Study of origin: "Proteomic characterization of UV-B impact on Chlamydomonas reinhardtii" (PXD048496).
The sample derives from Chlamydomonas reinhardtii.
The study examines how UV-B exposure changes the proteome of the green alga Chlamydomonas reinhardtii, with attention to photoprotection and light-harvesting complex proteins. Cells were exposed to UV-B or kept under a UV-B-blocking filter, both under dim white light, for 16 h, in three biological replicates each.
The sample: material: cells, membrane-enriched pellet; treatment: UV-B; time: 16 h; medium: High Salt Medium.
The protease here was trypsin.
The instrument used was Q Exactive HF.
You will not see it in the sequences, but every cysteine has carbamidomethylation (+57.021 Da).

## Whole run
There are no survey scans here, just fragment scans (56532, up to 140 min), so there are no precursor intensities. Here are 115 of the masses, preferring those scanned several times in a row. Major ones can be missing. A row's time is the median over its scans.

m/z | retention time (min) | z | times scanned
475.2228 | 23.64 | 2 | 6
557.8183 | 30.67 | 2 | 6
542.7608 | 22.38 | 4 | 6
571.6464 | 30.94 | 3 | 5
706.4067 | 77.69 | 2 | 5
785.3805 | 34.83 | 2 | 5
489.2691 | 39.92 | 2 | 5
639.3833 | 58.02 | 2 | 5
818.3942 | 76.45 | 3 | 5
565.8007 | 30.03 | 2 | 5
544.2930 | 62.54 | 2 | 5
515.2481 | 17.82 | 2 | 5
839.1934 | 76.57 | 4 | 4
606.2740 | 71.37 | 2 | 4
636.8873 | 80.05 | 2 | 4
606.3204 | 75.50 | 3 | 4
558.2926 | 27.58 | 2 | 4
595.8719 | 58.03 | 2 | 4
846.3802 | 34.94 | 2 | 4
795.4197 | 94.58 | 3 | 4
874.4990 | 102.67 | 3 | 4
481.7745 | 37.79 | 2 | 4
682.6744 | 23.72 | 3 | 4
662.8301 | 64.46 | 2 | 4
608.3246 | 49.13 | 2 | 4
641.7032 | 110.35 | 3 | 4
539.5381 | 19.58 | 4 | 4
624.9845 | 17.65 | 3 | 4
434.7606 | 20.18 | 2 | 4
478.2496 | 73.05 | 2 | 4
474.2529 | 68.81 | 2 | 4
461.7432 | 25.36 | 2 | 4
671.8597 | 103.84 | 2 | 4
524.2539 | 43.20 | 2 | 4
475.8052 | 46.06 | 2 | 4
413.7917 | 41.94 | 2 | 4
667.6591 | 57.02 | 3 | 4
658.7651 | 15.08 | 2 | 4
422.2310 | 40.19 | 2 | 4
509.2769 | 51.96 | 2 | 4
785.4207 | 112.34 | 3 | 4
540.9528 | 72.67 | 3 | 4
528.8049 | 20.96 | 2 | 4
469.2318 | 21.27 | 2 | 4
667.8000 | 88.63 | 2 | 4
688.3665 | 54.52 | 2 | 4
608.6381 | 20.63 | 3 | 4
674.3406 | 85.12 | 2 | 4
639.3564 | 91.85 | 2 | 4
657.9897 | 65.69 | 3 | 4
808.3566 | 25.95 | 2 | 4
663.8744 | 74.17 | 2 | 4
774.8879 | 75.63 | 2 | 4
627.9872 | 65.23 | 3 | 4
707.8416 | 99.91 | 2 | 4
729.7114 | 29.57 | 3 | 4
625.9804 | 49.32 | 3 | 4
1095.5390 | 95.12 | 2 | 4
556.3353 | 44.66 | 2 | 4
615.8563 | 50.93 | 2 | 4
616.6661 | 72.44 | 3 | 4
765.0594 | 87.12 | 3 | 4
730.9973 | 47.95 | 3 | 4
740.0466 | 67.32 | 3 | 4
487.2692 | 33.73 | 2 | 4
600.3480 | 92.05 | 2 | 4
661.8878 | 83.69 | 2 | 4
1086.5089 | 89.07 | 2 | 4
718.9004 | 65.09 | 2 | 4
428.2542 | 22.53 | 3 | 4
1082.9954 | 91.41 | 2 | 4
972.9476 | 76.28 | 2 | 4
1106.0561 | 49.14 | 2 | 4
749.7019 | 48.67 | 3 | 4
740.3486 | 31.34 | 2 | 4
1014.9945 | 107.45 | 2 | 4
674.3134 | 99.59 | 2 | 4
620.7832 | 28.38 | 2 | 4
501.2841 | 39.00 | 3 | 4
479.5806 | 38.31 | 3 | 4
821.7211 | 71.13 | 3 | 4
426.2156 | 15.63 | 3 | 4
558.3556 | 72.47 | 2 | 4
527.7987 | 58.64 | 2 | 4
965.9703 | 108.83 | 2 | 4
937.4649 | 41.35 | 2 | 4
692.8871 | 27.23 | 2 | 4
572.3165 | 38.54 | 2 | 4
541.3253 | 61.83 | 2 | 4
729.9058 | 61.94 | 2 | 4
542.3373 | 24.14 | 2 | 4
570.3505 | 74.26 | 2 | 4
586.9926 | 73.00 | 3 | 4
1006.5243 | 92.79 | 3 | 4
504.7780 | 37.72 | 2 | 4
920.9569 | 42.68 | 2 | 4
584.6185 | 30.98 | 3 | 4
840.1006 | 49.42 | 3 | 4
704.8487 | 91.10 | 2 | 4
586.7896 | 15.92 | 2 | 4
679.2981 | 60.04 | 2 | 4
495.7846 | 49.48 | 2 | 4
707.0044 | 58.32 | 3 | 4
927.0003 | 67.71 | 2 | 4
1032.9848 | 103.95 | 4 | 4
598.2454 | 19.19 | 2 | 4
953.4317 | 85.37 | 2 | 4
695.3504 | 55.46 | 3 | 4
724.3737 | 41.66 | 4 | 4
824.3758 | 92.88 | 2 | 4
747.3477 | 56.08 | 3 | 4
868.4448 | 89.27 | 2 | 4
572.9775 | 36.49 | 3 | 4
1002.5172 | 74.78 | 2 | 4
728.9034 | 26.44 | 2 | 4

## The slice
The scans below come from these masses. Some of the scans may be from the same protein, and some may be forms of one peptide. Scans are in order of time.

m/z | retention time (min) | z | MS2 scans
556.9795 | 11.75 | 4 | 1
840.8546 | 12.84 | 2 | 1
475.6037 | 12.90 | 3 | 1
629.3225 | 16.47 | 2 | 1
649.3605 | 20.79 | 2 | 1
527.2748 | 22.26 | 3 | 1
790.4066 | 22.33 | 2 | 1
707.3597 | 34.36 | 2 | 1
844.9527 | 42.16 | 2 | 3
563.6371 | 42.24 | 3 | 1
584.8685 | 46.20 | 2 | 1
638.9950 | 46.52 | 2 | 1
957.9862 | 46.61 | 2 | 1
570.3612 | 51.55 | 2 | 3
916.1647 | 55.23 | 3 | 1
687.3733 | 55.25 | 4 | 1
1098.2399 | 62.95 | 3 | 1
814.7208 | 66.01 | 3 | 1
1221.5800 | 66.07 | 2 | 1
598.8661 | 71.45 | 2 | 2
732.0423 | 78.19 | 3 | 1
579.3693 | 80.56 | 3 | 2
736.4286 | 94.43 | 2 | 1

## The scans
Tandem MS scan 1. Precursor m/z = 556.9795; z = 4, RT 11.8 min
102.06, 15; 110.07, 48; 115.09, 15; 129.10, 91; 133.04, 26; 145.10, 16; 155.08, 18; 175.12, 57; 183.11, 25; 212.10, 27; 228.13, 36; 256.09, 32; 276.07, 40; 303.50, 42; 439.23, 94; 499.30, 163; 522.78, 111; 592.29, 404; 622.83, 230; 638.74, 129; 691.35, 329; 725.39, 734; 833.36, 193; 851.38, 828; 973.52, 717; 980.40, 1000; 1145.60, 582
Peptide matches: {"ACDLDRDCSSGHCVTGVCR": 0.60}
Peak labels: imm(H) (110.07), imm(C(cam)) (133.04), y1 (175.12), y5 (592.29), y6 (691.35), y7 (851.38)

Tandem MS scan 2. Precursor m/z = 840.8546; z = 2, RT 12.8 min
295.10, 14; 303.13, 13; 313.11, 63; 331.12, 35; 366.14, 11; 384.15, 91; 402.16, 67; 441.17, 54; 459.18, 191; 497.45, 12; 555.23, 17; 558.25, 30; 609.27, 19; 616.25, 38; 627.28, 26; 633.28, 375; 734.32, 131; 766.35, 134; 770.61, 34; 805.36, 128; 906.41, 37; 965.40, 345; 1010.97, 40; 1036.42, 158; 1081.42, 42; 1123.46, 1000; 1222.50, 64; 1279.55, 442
Peptide matches: {"[Formyl]-TNSAGVSACATPSNCR": 0.85}
Peak labels: a3 (303.13), b3-H2O (313.11), b3 (331.12), b4-H2O (384.15), b4 (402.16), b5-H2O (441.17), b5 (459.18), b6 (558.25), y5-NH3 (616.25), b7-H2O (627.28), y5 (633.28), y6 (734.32), y7 (805.36), y8 (965.40), y9 (1036.42), y10 (1123.46), y12 (1279.55)

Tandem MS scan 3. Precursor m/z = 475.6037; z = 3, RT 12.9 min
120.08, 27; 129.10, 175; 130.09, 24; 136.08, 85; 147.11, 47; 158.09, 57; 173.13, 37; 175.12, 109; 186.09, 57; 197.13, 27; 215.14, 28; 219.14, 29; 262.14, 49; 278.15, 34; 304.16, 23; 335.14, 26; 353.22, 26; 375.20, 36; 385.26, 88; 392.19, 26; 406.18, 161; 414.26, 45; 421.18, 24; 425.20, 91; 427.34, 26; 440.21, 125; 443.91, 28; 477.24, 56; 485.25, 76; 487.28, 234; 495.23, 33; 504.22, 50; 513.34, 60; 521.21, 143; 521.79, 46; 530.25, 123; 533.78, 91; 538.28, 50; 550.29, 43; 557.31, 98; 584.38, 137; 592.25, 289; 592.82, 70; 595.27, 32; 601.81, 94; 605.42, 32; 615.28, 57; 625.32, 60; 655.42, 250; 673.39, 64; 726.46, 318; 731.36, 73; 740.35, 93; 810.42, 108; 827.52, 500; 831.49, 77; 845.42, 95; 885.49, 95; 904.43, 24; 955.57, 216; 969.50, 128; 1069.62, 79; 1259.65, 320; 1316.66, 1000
Peptide matches: {"NAGLNGATAAAKPLR": 0.99}
Peak labels: a2 (158.09), y1 (175.12), b2 (186.09), y3 (385.26), y8(2+) (414.26), y4 (513.34), y5 (584.38), y6 (655.42), y7 (726.46), y8 (827.52), y10 (955.57), y11 (1069.62)

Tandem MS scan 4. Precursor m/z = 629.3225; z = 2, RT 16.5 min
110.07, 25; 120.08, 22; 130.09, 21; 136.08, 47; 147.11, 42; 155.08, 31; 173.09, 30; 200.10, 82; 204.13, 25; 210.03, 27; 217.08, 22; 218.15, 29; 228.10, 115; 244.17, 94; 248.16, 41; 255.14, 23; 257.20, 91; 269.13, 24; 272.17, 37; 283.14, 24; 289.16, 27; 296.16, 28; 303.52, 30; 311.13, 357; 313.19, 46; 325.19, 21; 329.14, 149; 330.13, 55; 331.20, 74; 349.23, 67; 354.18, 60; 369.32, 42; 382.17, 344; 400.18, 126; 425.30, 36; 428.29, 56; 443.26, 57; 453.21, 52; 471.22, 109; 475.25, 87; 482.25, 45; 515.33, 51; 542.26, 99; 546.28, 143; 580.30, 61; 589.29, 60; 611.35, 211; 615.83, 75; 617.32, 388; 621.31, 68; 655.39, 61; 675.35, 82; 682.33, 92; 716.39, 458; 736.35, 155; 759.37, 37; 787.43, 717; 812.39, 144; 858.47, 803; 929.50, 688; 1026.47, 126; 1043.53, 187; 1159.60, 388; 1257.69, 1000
Peptide matches: {"[Formyl]-GAATAAAVANTSPK": 0.80, "GAAT[Formyl]AAAVANTSPK": 0.10}
Peak labels (first sequence): y1-NH3 (130.09), y1 (147.11), int AT-H2O (155.08), int AT (173.09), a3 (200.10), b3 (228.10), y2 (244.17), b4-H2O (311.13), y3-H2O (313.19), b4 (329.14), y3 (331.20), b5-H2O (382.17), b5 (400.18), b6-H2O (453.21), b6 (471.22), b7 (542.26), y5 (546.28), y6 (617.32), y7 (716.39), y8 (787.43), y9 (858.47), y10 (929.50)

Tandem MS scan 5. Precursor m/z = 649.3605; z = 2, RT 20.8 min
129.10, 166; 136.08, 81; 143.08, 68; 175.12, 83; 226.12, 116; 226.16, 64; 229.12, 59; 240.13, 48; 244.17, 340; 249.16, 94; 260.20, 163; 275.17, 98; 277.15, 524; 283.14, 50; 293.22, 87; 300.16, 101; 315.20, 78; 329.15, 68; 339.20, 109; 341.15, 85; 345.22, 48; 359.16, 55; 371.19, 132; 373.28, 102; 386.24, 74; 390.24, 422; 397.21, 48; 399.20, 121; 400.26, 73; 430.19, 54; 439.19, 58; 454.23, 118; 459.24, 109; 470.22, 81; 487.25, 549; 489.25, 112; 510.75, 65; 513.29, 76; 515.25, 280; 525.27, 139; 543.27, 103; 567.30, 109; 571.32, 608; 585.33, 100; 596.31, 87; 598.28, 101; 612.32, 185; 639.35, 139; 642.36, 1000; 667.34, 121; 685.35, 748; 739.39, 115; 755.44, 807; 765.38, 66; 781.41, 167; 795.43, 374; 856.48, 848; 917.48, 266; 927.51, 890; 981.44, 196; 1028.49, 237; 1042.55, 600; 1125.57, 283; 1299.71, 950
Peptide matches: {"AALDATLAGQAAPK": 0.99}
Peak labels: y1-H2O (129.10), b2 (143.08), y2-H2O (226.16), int AAP (240.13), y2 (244.17), int ALD (300.16), y3 (315.20), b4 (371.19), y4 (386.24), b6-H2O (525.27), b6 (543.27), y6 (571.32), y7 (642.36), y8 (755.44), y9 (856.48), y10 (927.51), y11 (1042.55)

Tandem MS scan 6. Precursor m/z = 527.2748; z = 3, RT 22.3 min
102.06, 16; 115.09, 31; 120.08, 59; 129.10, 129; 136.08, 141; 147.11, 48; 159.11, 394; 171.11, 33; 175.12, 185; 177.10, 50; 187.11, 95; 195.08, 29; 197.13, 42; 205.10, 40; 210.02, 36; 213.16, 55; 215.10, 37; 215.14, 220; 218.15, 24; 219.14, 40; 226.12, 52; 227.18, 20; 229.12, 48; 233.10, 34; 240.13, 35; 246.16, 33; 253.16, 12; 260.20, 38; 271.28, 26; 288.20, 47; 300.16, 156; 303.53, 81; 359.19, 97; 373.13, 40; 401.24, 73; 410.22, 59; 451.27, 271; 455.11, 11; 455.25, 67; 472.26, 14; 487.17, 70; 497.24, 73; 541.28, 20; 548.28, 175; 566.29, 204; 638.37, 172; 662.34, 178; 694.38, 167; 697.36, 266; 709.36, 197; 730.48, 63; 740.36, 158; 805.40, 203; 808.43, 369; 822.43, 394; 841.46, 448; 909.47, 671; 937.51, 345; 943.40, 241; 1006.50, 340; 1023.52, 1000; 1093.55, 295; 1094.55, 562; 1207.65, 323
Peptide matches: {"SVADLANTNKDYLR": 0.99}
Peak labels: imm(Y) (136.08), a2 (159.11), int VA (171.11), y1 (175.12), b2 (187.11), int DL (229.12), b3-H2O (240.13), y2 (288.20), int ADL (300.16), y3 (451.27), y4-H2O (548.28), y4 (566.29), y5 (694.38), y12(2+) (697.36), y6 (808.43), y7 (909.47), y8-NH3 (1006.50), y8 (1023.52), y9 (1094.55), y10 (1207.65)

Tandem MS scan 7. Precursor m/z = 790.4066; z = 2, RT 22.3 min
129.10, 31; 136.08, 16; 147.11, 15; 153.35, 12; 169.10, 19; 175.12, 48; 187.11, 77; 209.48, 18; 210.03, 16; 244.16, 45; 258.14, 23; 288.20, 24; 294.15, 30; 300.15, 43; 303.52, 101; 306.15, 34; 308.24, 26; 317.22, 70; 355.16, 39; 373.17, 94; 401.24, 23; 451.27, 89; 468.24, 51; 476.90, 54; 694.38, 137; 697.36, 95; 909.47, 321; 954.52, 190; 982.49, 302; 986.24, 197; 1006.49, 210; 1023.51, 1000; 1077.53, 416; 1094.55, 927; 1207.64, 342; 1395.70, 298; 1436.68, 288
Same neutral mass as scan 6, at another charge and at about the same time. The peaks in common include scan 6's y2, y3, y5, y7, y8, y9, y10 and y12(2+).
Peptide matches: {"SVADLANTNKDYLR": 0.99}
Peak labels: imm(Y) (136.08), b2-H2O (169.10), y1 (175.12), b2 (187.11), b3 (258.14), y2 (288.20), int ADL (300.15), b4-H2O (355.16), b4 (373.17), y3 (451.27), b5-H2O (468.24), y5 (694.38), y12(2+) (697.36), y7 (909.47), y8-NH3 (1006.49), y8 (1023.51), y9-NH3 (1077.53), y9 (1094.55), y10 (1207.64)

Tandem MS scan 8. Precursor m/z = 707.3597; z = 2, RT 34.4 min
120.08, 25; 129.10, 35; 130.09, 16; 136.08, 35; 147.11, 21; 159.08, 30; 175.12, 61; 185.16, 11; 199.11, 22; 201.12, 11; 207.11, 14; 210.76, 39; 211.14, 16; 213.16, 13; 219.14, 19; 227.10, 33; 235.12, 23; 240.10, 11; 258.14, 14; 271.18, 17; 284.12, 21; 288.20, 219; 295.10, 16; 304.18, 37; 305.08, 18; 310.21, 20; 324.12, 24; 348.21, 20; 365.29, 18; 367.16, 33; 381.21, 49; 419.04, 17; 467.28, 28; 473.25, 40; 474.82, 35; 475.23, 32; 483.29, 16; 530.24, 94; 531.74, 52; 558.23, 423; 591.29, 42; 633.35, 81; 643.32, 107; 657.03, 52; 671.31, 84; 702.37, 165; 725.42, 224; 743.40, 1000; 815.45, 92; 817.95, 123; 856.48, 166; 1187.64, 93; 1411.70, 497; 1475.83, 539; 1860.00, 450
Peptide matches: {"[Gln->pyro-Glu]-QDPPHIPTAADIR": 0.99}
Peak labels: y1 (175.12), int PT (199.11), int IP (211.14), int PH (235.12), y2-NH3 (271.18), y2 (288.20), b3 (324.12), b5 (558.23), y12-NH3(2+) (643.32), b6 (671.31), y7 (743.40), y8 (856.48), y11 (1187.64)

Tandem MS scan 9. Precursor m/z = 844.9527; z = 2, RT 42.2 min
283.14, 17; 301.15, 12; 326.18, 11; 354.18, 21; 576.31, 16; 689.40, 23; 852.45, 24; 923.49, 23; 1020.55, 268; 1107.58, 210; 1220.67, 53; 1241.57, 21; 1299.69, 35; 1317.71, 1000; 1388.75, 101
Peptide matches: {"AGTAAPISPAYLTSAAAR": 0.99}
Peak labels: b4-H2O (283.14), b4 (301.15), b5-H2O (354.18), y6 (576.31), y7 (689.40), y8 (852.45), y9 (923.49), y10 (1020.55), y11 (1107.58), y12 (1220.67), y13-H2O (1299.69), y13 (1317.71), y14 (1388.75)

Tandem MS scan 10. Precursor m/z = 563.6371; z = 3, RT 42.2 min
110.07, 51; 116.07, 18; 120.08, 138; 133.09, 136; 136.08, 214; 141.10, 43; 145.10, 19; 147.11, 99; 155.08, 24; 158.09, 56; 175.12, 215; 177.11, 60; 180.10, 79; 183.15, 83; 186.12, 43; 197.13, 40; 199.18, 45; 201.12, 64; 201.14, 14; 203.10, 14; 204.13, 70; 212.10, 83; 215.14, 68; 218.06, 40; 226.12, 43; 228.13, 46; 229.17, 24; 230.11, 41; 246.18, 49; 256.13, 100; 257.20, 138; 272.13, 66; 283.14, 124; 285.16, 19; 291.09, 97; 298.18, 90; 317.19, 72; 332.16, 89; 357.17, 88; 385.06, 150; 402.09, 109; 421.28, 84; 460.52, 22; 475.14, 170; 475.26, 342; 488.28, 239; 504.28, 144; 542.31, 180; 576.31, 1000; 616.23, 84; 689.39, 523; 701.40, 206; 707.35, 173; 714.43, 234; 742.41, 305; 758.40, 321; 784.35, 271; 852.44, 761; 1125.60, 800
Peptide matches: {"AGTAAPISPAYLTSAAAR": 0.90}
Peak labels: imm(Y) (136.08), y1-NH3 (158.09), y1 (175.12), b3-H2O (212.10), b3 (230.11), int SPA (256.13), b4-H2O (283.14), int PIS (298.18), y3 (317.19), int PAY (332.16), y5 (475.26), y6 (576.31), y7 (689.39)

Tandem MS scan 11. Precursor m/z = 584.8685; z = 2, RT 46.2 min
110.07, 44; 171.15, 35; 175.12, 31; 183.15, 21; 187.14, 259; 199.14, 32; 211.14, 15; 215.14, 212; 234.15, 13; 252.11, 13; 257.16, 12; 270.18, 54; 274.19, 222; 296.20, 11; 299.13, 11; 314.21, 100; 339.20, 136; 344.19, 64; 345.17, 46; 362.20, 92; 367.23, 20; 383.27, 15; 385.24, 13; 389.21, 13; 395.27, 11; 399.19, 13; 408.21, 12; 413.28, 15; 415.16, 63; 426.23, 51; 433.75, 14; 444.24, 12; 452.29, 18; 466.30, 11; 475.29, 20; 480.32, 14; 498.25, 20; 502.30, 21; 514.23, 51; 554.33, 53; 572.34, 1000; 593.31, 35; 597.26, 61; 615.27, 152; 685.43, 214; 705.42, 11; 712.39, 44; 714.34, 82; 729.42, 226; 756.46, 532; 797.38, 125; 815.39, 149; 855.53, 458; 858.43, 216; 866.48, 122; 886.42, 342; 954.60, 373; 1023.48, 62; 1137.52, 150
Peptide matches: {"TIVVALPIQSK": 0.99}
Peak labels: int VV-CO (171.15), int LP-CO (183.15), a2 (187.14), int VV (199.14), int LP (211.14), b2 (215.14), y2 (234.15), int VVA (270.18), b3-H2O (296.20), b3 (314.21), int PIQ (339.20), y3-H2O (344.19), y3-NH3 (345.17), y3 (362.20), int IVVA (383.27), b4-H2O (395.27), b4 (413.28), int PIQS (426.23), int LPIQ (452.29), b5-H2O (466.30), y4 (475.29), y5-H2O (554.33), y5 (572.34), y6 (685.43), y7 (756.46), y8 (855.53), y9 (954.60)

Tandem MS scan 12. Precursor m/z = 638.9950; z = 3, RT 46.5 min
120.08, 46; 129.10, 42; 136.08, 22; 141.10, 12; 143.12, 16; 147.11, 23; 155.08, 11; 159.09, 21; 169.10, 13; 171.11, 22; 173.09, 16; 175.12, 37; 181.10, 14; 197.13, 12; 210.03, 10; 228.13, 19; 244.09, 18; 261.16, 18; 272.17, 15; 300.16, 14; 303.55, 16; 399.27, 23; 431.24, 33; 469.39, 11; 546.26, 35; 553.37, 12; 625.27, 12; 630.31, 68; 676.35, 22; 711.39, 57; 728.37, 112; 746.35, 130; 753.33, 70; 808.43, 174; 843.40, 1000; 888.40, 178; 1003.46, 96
Peptide matches: {"NIANQAVTFIPAEDQAGR": 0.90}
Peak labels: imm(F) (120.08), int PA-CO (141.10), int AV-CO (143.12), int PA (169.10), int AV (171.11), y1 (175.12), b2 (228.13), y4 (431.24), y5 (546.26), b7 (711.39), y7 (746.35), y8 (843.40)

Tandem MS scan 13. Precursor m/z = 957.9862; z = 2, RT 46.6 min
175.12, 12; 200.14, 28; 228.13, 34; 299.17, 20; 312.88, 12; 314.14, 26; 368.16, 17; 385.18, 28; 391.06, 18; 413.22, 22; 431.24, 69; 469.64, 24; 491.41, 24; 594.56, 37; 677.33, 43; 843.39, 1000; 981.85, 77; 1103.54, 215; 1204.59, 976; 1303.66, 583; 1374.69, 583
The same neutral mass as scan 12, in a different charge state and at about the same time. Shared peaks include scan 12's b2, y1, y4 and y8.
Peptide matches: {"NIANQAVTFIPAEDQAGR": 0.99}
Peak labels: y1 (175.12), a2 (200.14), b2 (228.13), b3 (299.17), int ANQ (314.14), int ANQA (385.18), b4 (413.22), y4 (431.24), y8 (843.39), y10 (1103.54), y11 (1204.59), y12 (1303.66), y13 (1374.69)

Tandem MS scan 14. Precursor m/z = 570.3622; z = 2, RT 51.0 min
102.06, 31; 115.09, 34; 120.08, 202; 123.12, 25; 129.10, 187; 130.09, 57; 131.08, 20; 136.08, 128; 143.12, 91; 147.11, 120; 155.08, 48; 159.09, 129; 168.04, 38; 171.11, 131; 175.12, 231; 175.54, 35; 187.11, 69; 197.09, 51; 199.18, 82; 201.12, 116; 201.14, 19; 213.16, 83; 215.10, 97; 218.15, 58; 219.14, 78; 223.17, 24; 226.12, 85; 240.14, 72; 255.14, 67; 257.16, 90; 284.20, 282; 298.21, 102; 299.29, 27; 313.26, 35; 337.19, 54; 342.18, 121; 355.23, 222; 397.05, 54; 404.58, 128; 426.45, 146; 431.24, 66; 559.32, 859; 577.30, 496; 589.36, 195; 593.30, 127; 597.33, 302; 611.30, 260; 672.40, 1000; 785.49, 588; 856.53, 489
Peptide matches: {"AVLALLGAGGVAK": 0.99}
Peak labels: y1-H2O (129.10), y1-NH3 (130.09), a2 (143.12), y1 (147.11), b2 (171.11), y2-NH3 (201.12), int VL (213.16), y2 (218.15), b3 (284.20), int LAL (298.21), b4 (355.23), y7 (559.32), y8 (672.40), y9 (785.49), y10 (856.53)

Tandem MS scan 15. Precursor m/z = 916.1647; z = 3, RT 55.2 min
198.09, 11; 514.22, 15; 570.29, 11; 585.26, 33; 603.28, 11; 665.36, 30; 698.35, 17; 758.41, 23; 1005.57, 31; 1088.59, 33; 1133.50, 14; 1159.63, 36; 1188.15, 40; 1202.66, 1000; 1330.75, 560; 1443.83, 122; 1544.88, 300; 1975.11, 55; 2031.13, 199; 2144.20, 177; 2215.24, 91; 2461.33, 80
Peptide matches: {"AGSASGTAIGAASTVTIKPTFVSAVATGPR": 0.90}
Peak labels: b3-H2O (198.09), b7-H2O (514.22), b8-H2O (585.26), b8 (603.28), b9-H2O (698.35), y8 (758.41), y11-NH3 (1088.59), y12 (1202.66), y13 (1330.75), y14 (1443.83), y15 (1544.88), y21 (2031.13), y22 (2144.20), y23 (2215.24)

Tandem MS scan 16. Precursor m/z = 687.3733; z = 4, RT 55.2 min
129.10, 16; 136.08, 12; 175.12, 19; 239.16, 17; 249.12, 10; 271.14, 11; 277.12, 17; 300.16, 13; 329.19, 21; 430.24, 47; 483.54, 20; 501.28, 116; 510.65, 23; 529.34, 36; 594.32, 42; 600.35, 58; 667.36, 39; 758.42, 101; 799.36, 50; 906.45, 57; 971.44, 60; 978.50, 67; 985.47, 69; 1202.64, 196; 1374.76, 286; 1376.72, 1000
Peptide matches: {"AGSASGTAIGAASTVTIKPTFVSAVATGPR": 0.60}
Peak labels: y1 (175.12), y3 (329.19), y4 (430.24), y5 (501.28), y6 (600.35), y8 (758.42), y12 (1202.64)

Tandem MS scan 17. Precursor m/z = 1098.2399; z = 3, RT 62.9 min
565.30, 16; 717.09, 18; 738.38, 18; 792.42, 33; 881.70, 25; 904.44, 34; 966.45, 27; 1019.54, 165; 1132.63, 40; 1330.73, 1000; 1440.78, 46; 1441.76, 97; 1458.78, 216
Peptide matches: {"GTSSTGALYQPVSGATAATIQPTIGAVQVTTSTR": 0.60}
Peak labels: y5 (565.30), y7 (792.42), b10 (966.45), y10 (1019.54), y11 (1132.63), y13 (1330.73), y14-H2O (1440.78), y14-NH3 (1441.76), y14 (1458.78)

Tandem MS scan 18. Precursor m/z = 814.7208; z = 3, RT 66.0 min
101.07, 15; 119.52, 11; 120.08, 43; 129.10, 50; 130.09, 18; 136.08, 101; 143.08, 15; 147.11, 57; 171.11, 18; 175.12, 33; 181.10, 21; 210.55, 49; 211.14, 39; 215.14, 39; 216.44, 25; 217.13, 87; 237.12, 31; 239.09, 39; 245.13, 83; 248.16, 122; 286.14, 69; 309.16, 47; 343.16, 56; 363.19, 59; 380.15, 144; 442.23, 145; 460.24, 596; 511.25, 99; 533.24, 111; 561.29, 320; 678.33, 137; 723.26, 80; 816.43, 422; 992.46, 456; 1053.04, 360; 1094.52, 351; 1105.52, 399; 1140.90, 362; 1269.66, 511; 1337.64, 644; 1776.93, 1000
Peptide matches: {"YTDVAGVDAVNPFTSCALTPDTK": 0.90}
Peak labels: imm(F) (120.08), y1-H2O (129.10), y1-NH3 (130.09), imm(Y) (136.08), y1 (147.11), int VA (171.11), int LT (215.14), int PF-CO (217.13), a2 (237.12), int PF (245.13), y2 (248.16), int DVA (286.14), int DVAG (343.16), y3 (363.19), b3 (380.15), y4-H2O (442.23), y4 (460.24), y5 (561.29), y9 (992.46), b11 (1105.52), y12 (1337.64)

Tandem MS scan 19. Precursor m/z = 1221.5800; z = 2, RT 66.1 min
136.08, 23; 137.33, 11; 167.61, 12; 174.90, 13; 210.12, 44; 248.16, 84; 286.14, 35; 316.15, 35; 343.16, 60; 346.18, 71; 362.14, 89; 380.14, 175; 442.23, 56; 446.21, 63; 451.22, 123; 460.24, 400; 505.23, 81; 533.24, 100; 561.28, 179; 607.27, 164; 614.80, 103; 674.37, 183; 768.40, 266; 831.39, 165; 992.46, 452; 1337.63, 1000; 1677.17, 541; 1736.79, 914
The same neutral mass as scan 18, in a different charge state and at about the same time. The peaks in common include that scan's b3, y2, y4, y5, y9 and y12.
Peptide matches: {"YTDVAGVDAVNPFTSCALTPDTK": 0.90}
Peak labels: imm(Y) (136.08), y2 (248.16), int DVA (286.14), int TDV (316.15), int DVAG (343.16), int PFT (346.18), b3-H2O (362.14), b3 (380.14), y4-H2O (442.23), int CALT (446.21), y4 (460.24), y5 (561.28), b6 (607.27), y6 (674.37), y9 (992.46), y12 (1337.63), y16 (1736.79)

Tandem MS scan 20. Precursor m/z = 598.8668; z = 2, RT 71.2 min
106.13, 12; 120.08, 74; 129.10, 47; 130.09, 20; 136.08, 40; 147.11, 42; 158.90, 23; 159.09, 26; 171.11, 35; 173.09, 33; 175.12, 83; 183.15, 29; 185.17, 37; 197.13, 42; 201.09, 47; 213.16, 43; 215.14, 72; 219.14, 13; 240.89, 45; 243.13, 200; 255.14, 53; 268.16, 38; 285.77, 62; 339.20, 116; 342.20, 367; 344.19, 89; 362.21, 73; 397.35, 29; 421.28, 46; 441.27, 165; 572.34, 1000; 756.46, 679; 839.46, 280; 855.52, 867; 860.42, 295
Relative to scan 11, this peptide measures about 28.00 Da heavier. Recurring here: that scan's y3, y5, y7 and y8. Moved by the same mass: that scan's b2 to 243.13, b3 to 342.20, b4 to 441.27.
Peptide matches: {"[Formyl]-TIVVALPIQSK": 0.90}
Peak labels: y1-H2O (129.10), y1-NH3 (130.09), y1 (147.11), int VA (171.11), a2 (215.14), b2 (243.13), int PIQ (339.20), b3 (342.20), y3-H2O (344.19), y3 (362.21), b4 (441.27), y5 (572.34), y7 (756.46), y8 (855.52)

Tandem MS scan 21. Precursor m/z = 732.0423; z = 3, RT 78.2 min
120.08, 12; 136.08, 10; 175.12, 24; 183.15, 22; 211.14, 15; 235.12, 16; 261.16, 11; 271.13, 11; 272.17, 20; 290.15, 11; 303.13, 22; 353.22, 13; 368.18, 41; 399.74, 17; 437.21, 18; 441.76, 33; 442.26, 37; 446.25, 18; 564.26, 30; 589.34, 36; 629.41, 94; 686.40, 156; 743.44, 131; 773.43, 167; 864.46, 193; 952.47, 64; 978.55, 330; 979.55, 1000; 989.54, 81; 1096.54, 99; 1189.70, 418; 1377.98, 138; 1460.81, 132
Peptide matches: {"SSQLFLLAAGSGSSDSPAFVPR": 0.90}
Peak labels: imm(F) (120.08), y1 (175.12), y2 (272.17), b3 (303.13), y5 (589.34), y6 (686.40), y7 (773.43)

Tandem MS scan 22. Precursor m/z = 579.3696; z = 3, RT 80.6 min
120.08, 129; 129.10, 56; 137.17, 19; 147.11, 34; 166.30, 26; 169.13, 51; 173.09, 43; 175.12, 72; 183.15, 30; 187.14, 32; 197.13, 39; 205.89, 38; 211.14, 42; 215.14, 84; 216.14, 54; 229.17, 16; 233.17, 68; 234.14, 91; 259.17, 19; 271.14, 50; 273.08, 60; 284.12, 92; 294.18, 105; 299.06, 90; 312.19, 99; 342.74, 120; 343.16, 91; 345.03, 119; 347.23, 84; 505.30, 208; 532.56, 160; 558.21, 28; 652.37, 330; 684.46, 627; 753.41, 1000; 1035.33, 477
Peptide matches: {"ATEIKVTLPVPITLIK": 0.90}
Peak labels: y1-H2O (129.10), y1 (147.11), b2 (173.09), y3(2+) (187.14), b3-H2O (284.12), int PVP (294.18), int TLP (312.19), y6(2+) (342.74), y6 (684.46)

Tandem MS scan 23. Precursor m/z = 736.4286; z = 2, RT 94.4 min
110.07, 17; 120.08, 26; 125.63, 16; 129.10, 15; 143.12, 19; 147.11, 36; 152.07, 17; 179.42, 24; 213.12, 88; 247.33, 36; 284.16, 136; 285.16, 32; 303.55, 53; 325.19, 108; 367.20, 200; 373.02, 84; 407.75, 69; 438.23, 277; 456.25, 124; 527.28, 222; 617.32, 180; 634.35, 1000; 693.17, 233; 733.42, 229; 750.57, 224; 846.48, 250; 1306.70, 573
Peptide matches: {"[Formyl]-ALATAAVIVPNLYK": 0.90}
Peak labels: y1-H2O (129.10), y1 (147.11), b2 (213.12), b3 (284.16), int PNL (325.19), b4-H2O (367.20), b5-H2O (438.23), b5 (456.25), b6 (527.28), y5-NH3 (617.32), y5 (634.35), y6 (733.42)

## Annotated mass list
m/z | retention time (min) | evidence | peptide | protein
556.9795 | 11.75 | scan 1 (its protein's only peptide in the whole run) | ACDLDRDCSSGHCVTGVCR (uncertain) | Fungal lipase-type domain-containing protein (A0A2K3D8M6), if the peptide is right (rests on one peptide)
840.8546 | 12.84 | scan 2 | [Formyl]-TNSAGVSACATPSNCR | Uncharacterized protein (A0A2K3DCH9)
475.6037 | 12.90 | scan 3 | NAGLNGATAAAKPLR | Uncharacterized protein (A0A2K3DCH9)
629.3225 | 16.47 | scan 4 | [Formyl]-GAATAAAVANTSPK (site uncertain) | Uncharacterized protein (A0A2K3DCH9)
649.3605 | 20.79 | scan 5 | AALDATLAGQAAPK | Thioredoxin domain-containing protein (A8JDA2)
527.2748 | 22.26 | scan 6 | SVADLANTNKDYLR | Uncharacterized protein (A0A2K3DCH9)
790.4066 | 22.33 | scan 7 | SVADLANTNKDYLR | Uncharacterized protein (A0A2K3DCH9)
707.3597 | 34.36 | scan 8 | [Gln->pyro-Glu]-QDPPHIPTAADIR | Thioredoxin domain-containing protein (A8JDA2)
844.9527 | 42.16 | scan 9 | AGTAAPISPAYLTSAAAR | Uncharacterized protein (A0A2K3DCH9)
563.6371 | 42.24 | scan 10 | AGTAAPISPAYLTSAAAR | Uncharacterized protein (A0A2K3DCH9)
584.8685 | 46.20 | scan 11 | TIVVALPIQSK | Uncharacterized protein (A0A2K3DCH9)
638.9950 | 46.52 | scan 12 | NIANQAVTFIPAEDQAGR | Uncharacterized protein (A0A2K3DMS8)
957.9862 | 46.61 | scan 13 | NIANQAVTFIPAEDQAGR | Uncharacterized protein (A0A2K3DMS8)
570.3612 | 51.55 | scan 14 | AVLALLGAGGVAK | Uncharacterized protein (A0A2K3DCH9)
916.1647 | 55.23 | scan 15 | AGSASGTAIGAASTVTIKPTFVSAVATGPR | Uncharacterized protein (A0A2K3DCH9)
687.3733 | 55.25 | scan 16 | AGSASGTAIGAASTVTIKPTFVSAVATGPR (uncertain) | Uncharacterized protein (A0A2K3DCH9), if the peptide is right
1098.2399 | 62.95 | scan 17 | GTSSTGALYQPVSGATAATIQPTIGAVQVTTSTR (uncertain) | Uncharacterized protein (A0A2K3DCH9), if the peptide is right
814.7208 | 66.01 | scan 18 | YTDVAGVDAVNPFTSCALTPDTK | Uncharacterized protein (A0A2K3DCH9)
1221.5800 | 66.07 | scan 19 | YTDVAGVDAVNPFTSCALTPDTK | Uncharacterized protein (A0A2K3DCH9)
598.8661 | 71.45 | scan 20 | [Formyl]-TIVVALPIQSK | Uncharacterized protein (A0A2K3DCH9)
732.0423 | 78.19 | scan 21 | SSQLFLLAAGSGSSDSPAFVPR | Uncharacterized protein (A0A2K3DCH9)
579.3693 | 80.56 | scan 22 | ATEIKVTLPVPITLIK | Uncharacterized protein (A0A2K3DCH9)
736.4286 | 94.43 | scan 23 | [Formyl]-ALATAAVIVPNLYK | Uncharacterized protein (A0A2K3DCH9)

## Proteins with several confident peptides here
- Scans 2, 3, 4, 6, 7, 9, 10, 11, 14, 15, 18, 19, 20, 21, 22 and 23: 12 peptides of Uncharacterized protein (CHLRE_09g392867v5, A0A2K3DCH9). These scans cover residues 696-717, 1246-1259, 1355-1372, 1486-1501, 1878-1918, 2641-2656, 2696-2710, 2957-2970, 3585-3607, 3796-3808 and 4084-4097 of its 4389 residues. Scans 16 and 17 may belong here too.
- Scans 5 and 8: 2 peptides of Thioredoxin domain-containing protein (CHLRE_17g715500v5, A8JDA2). These scans cover residues 179-205 of its 232 residues.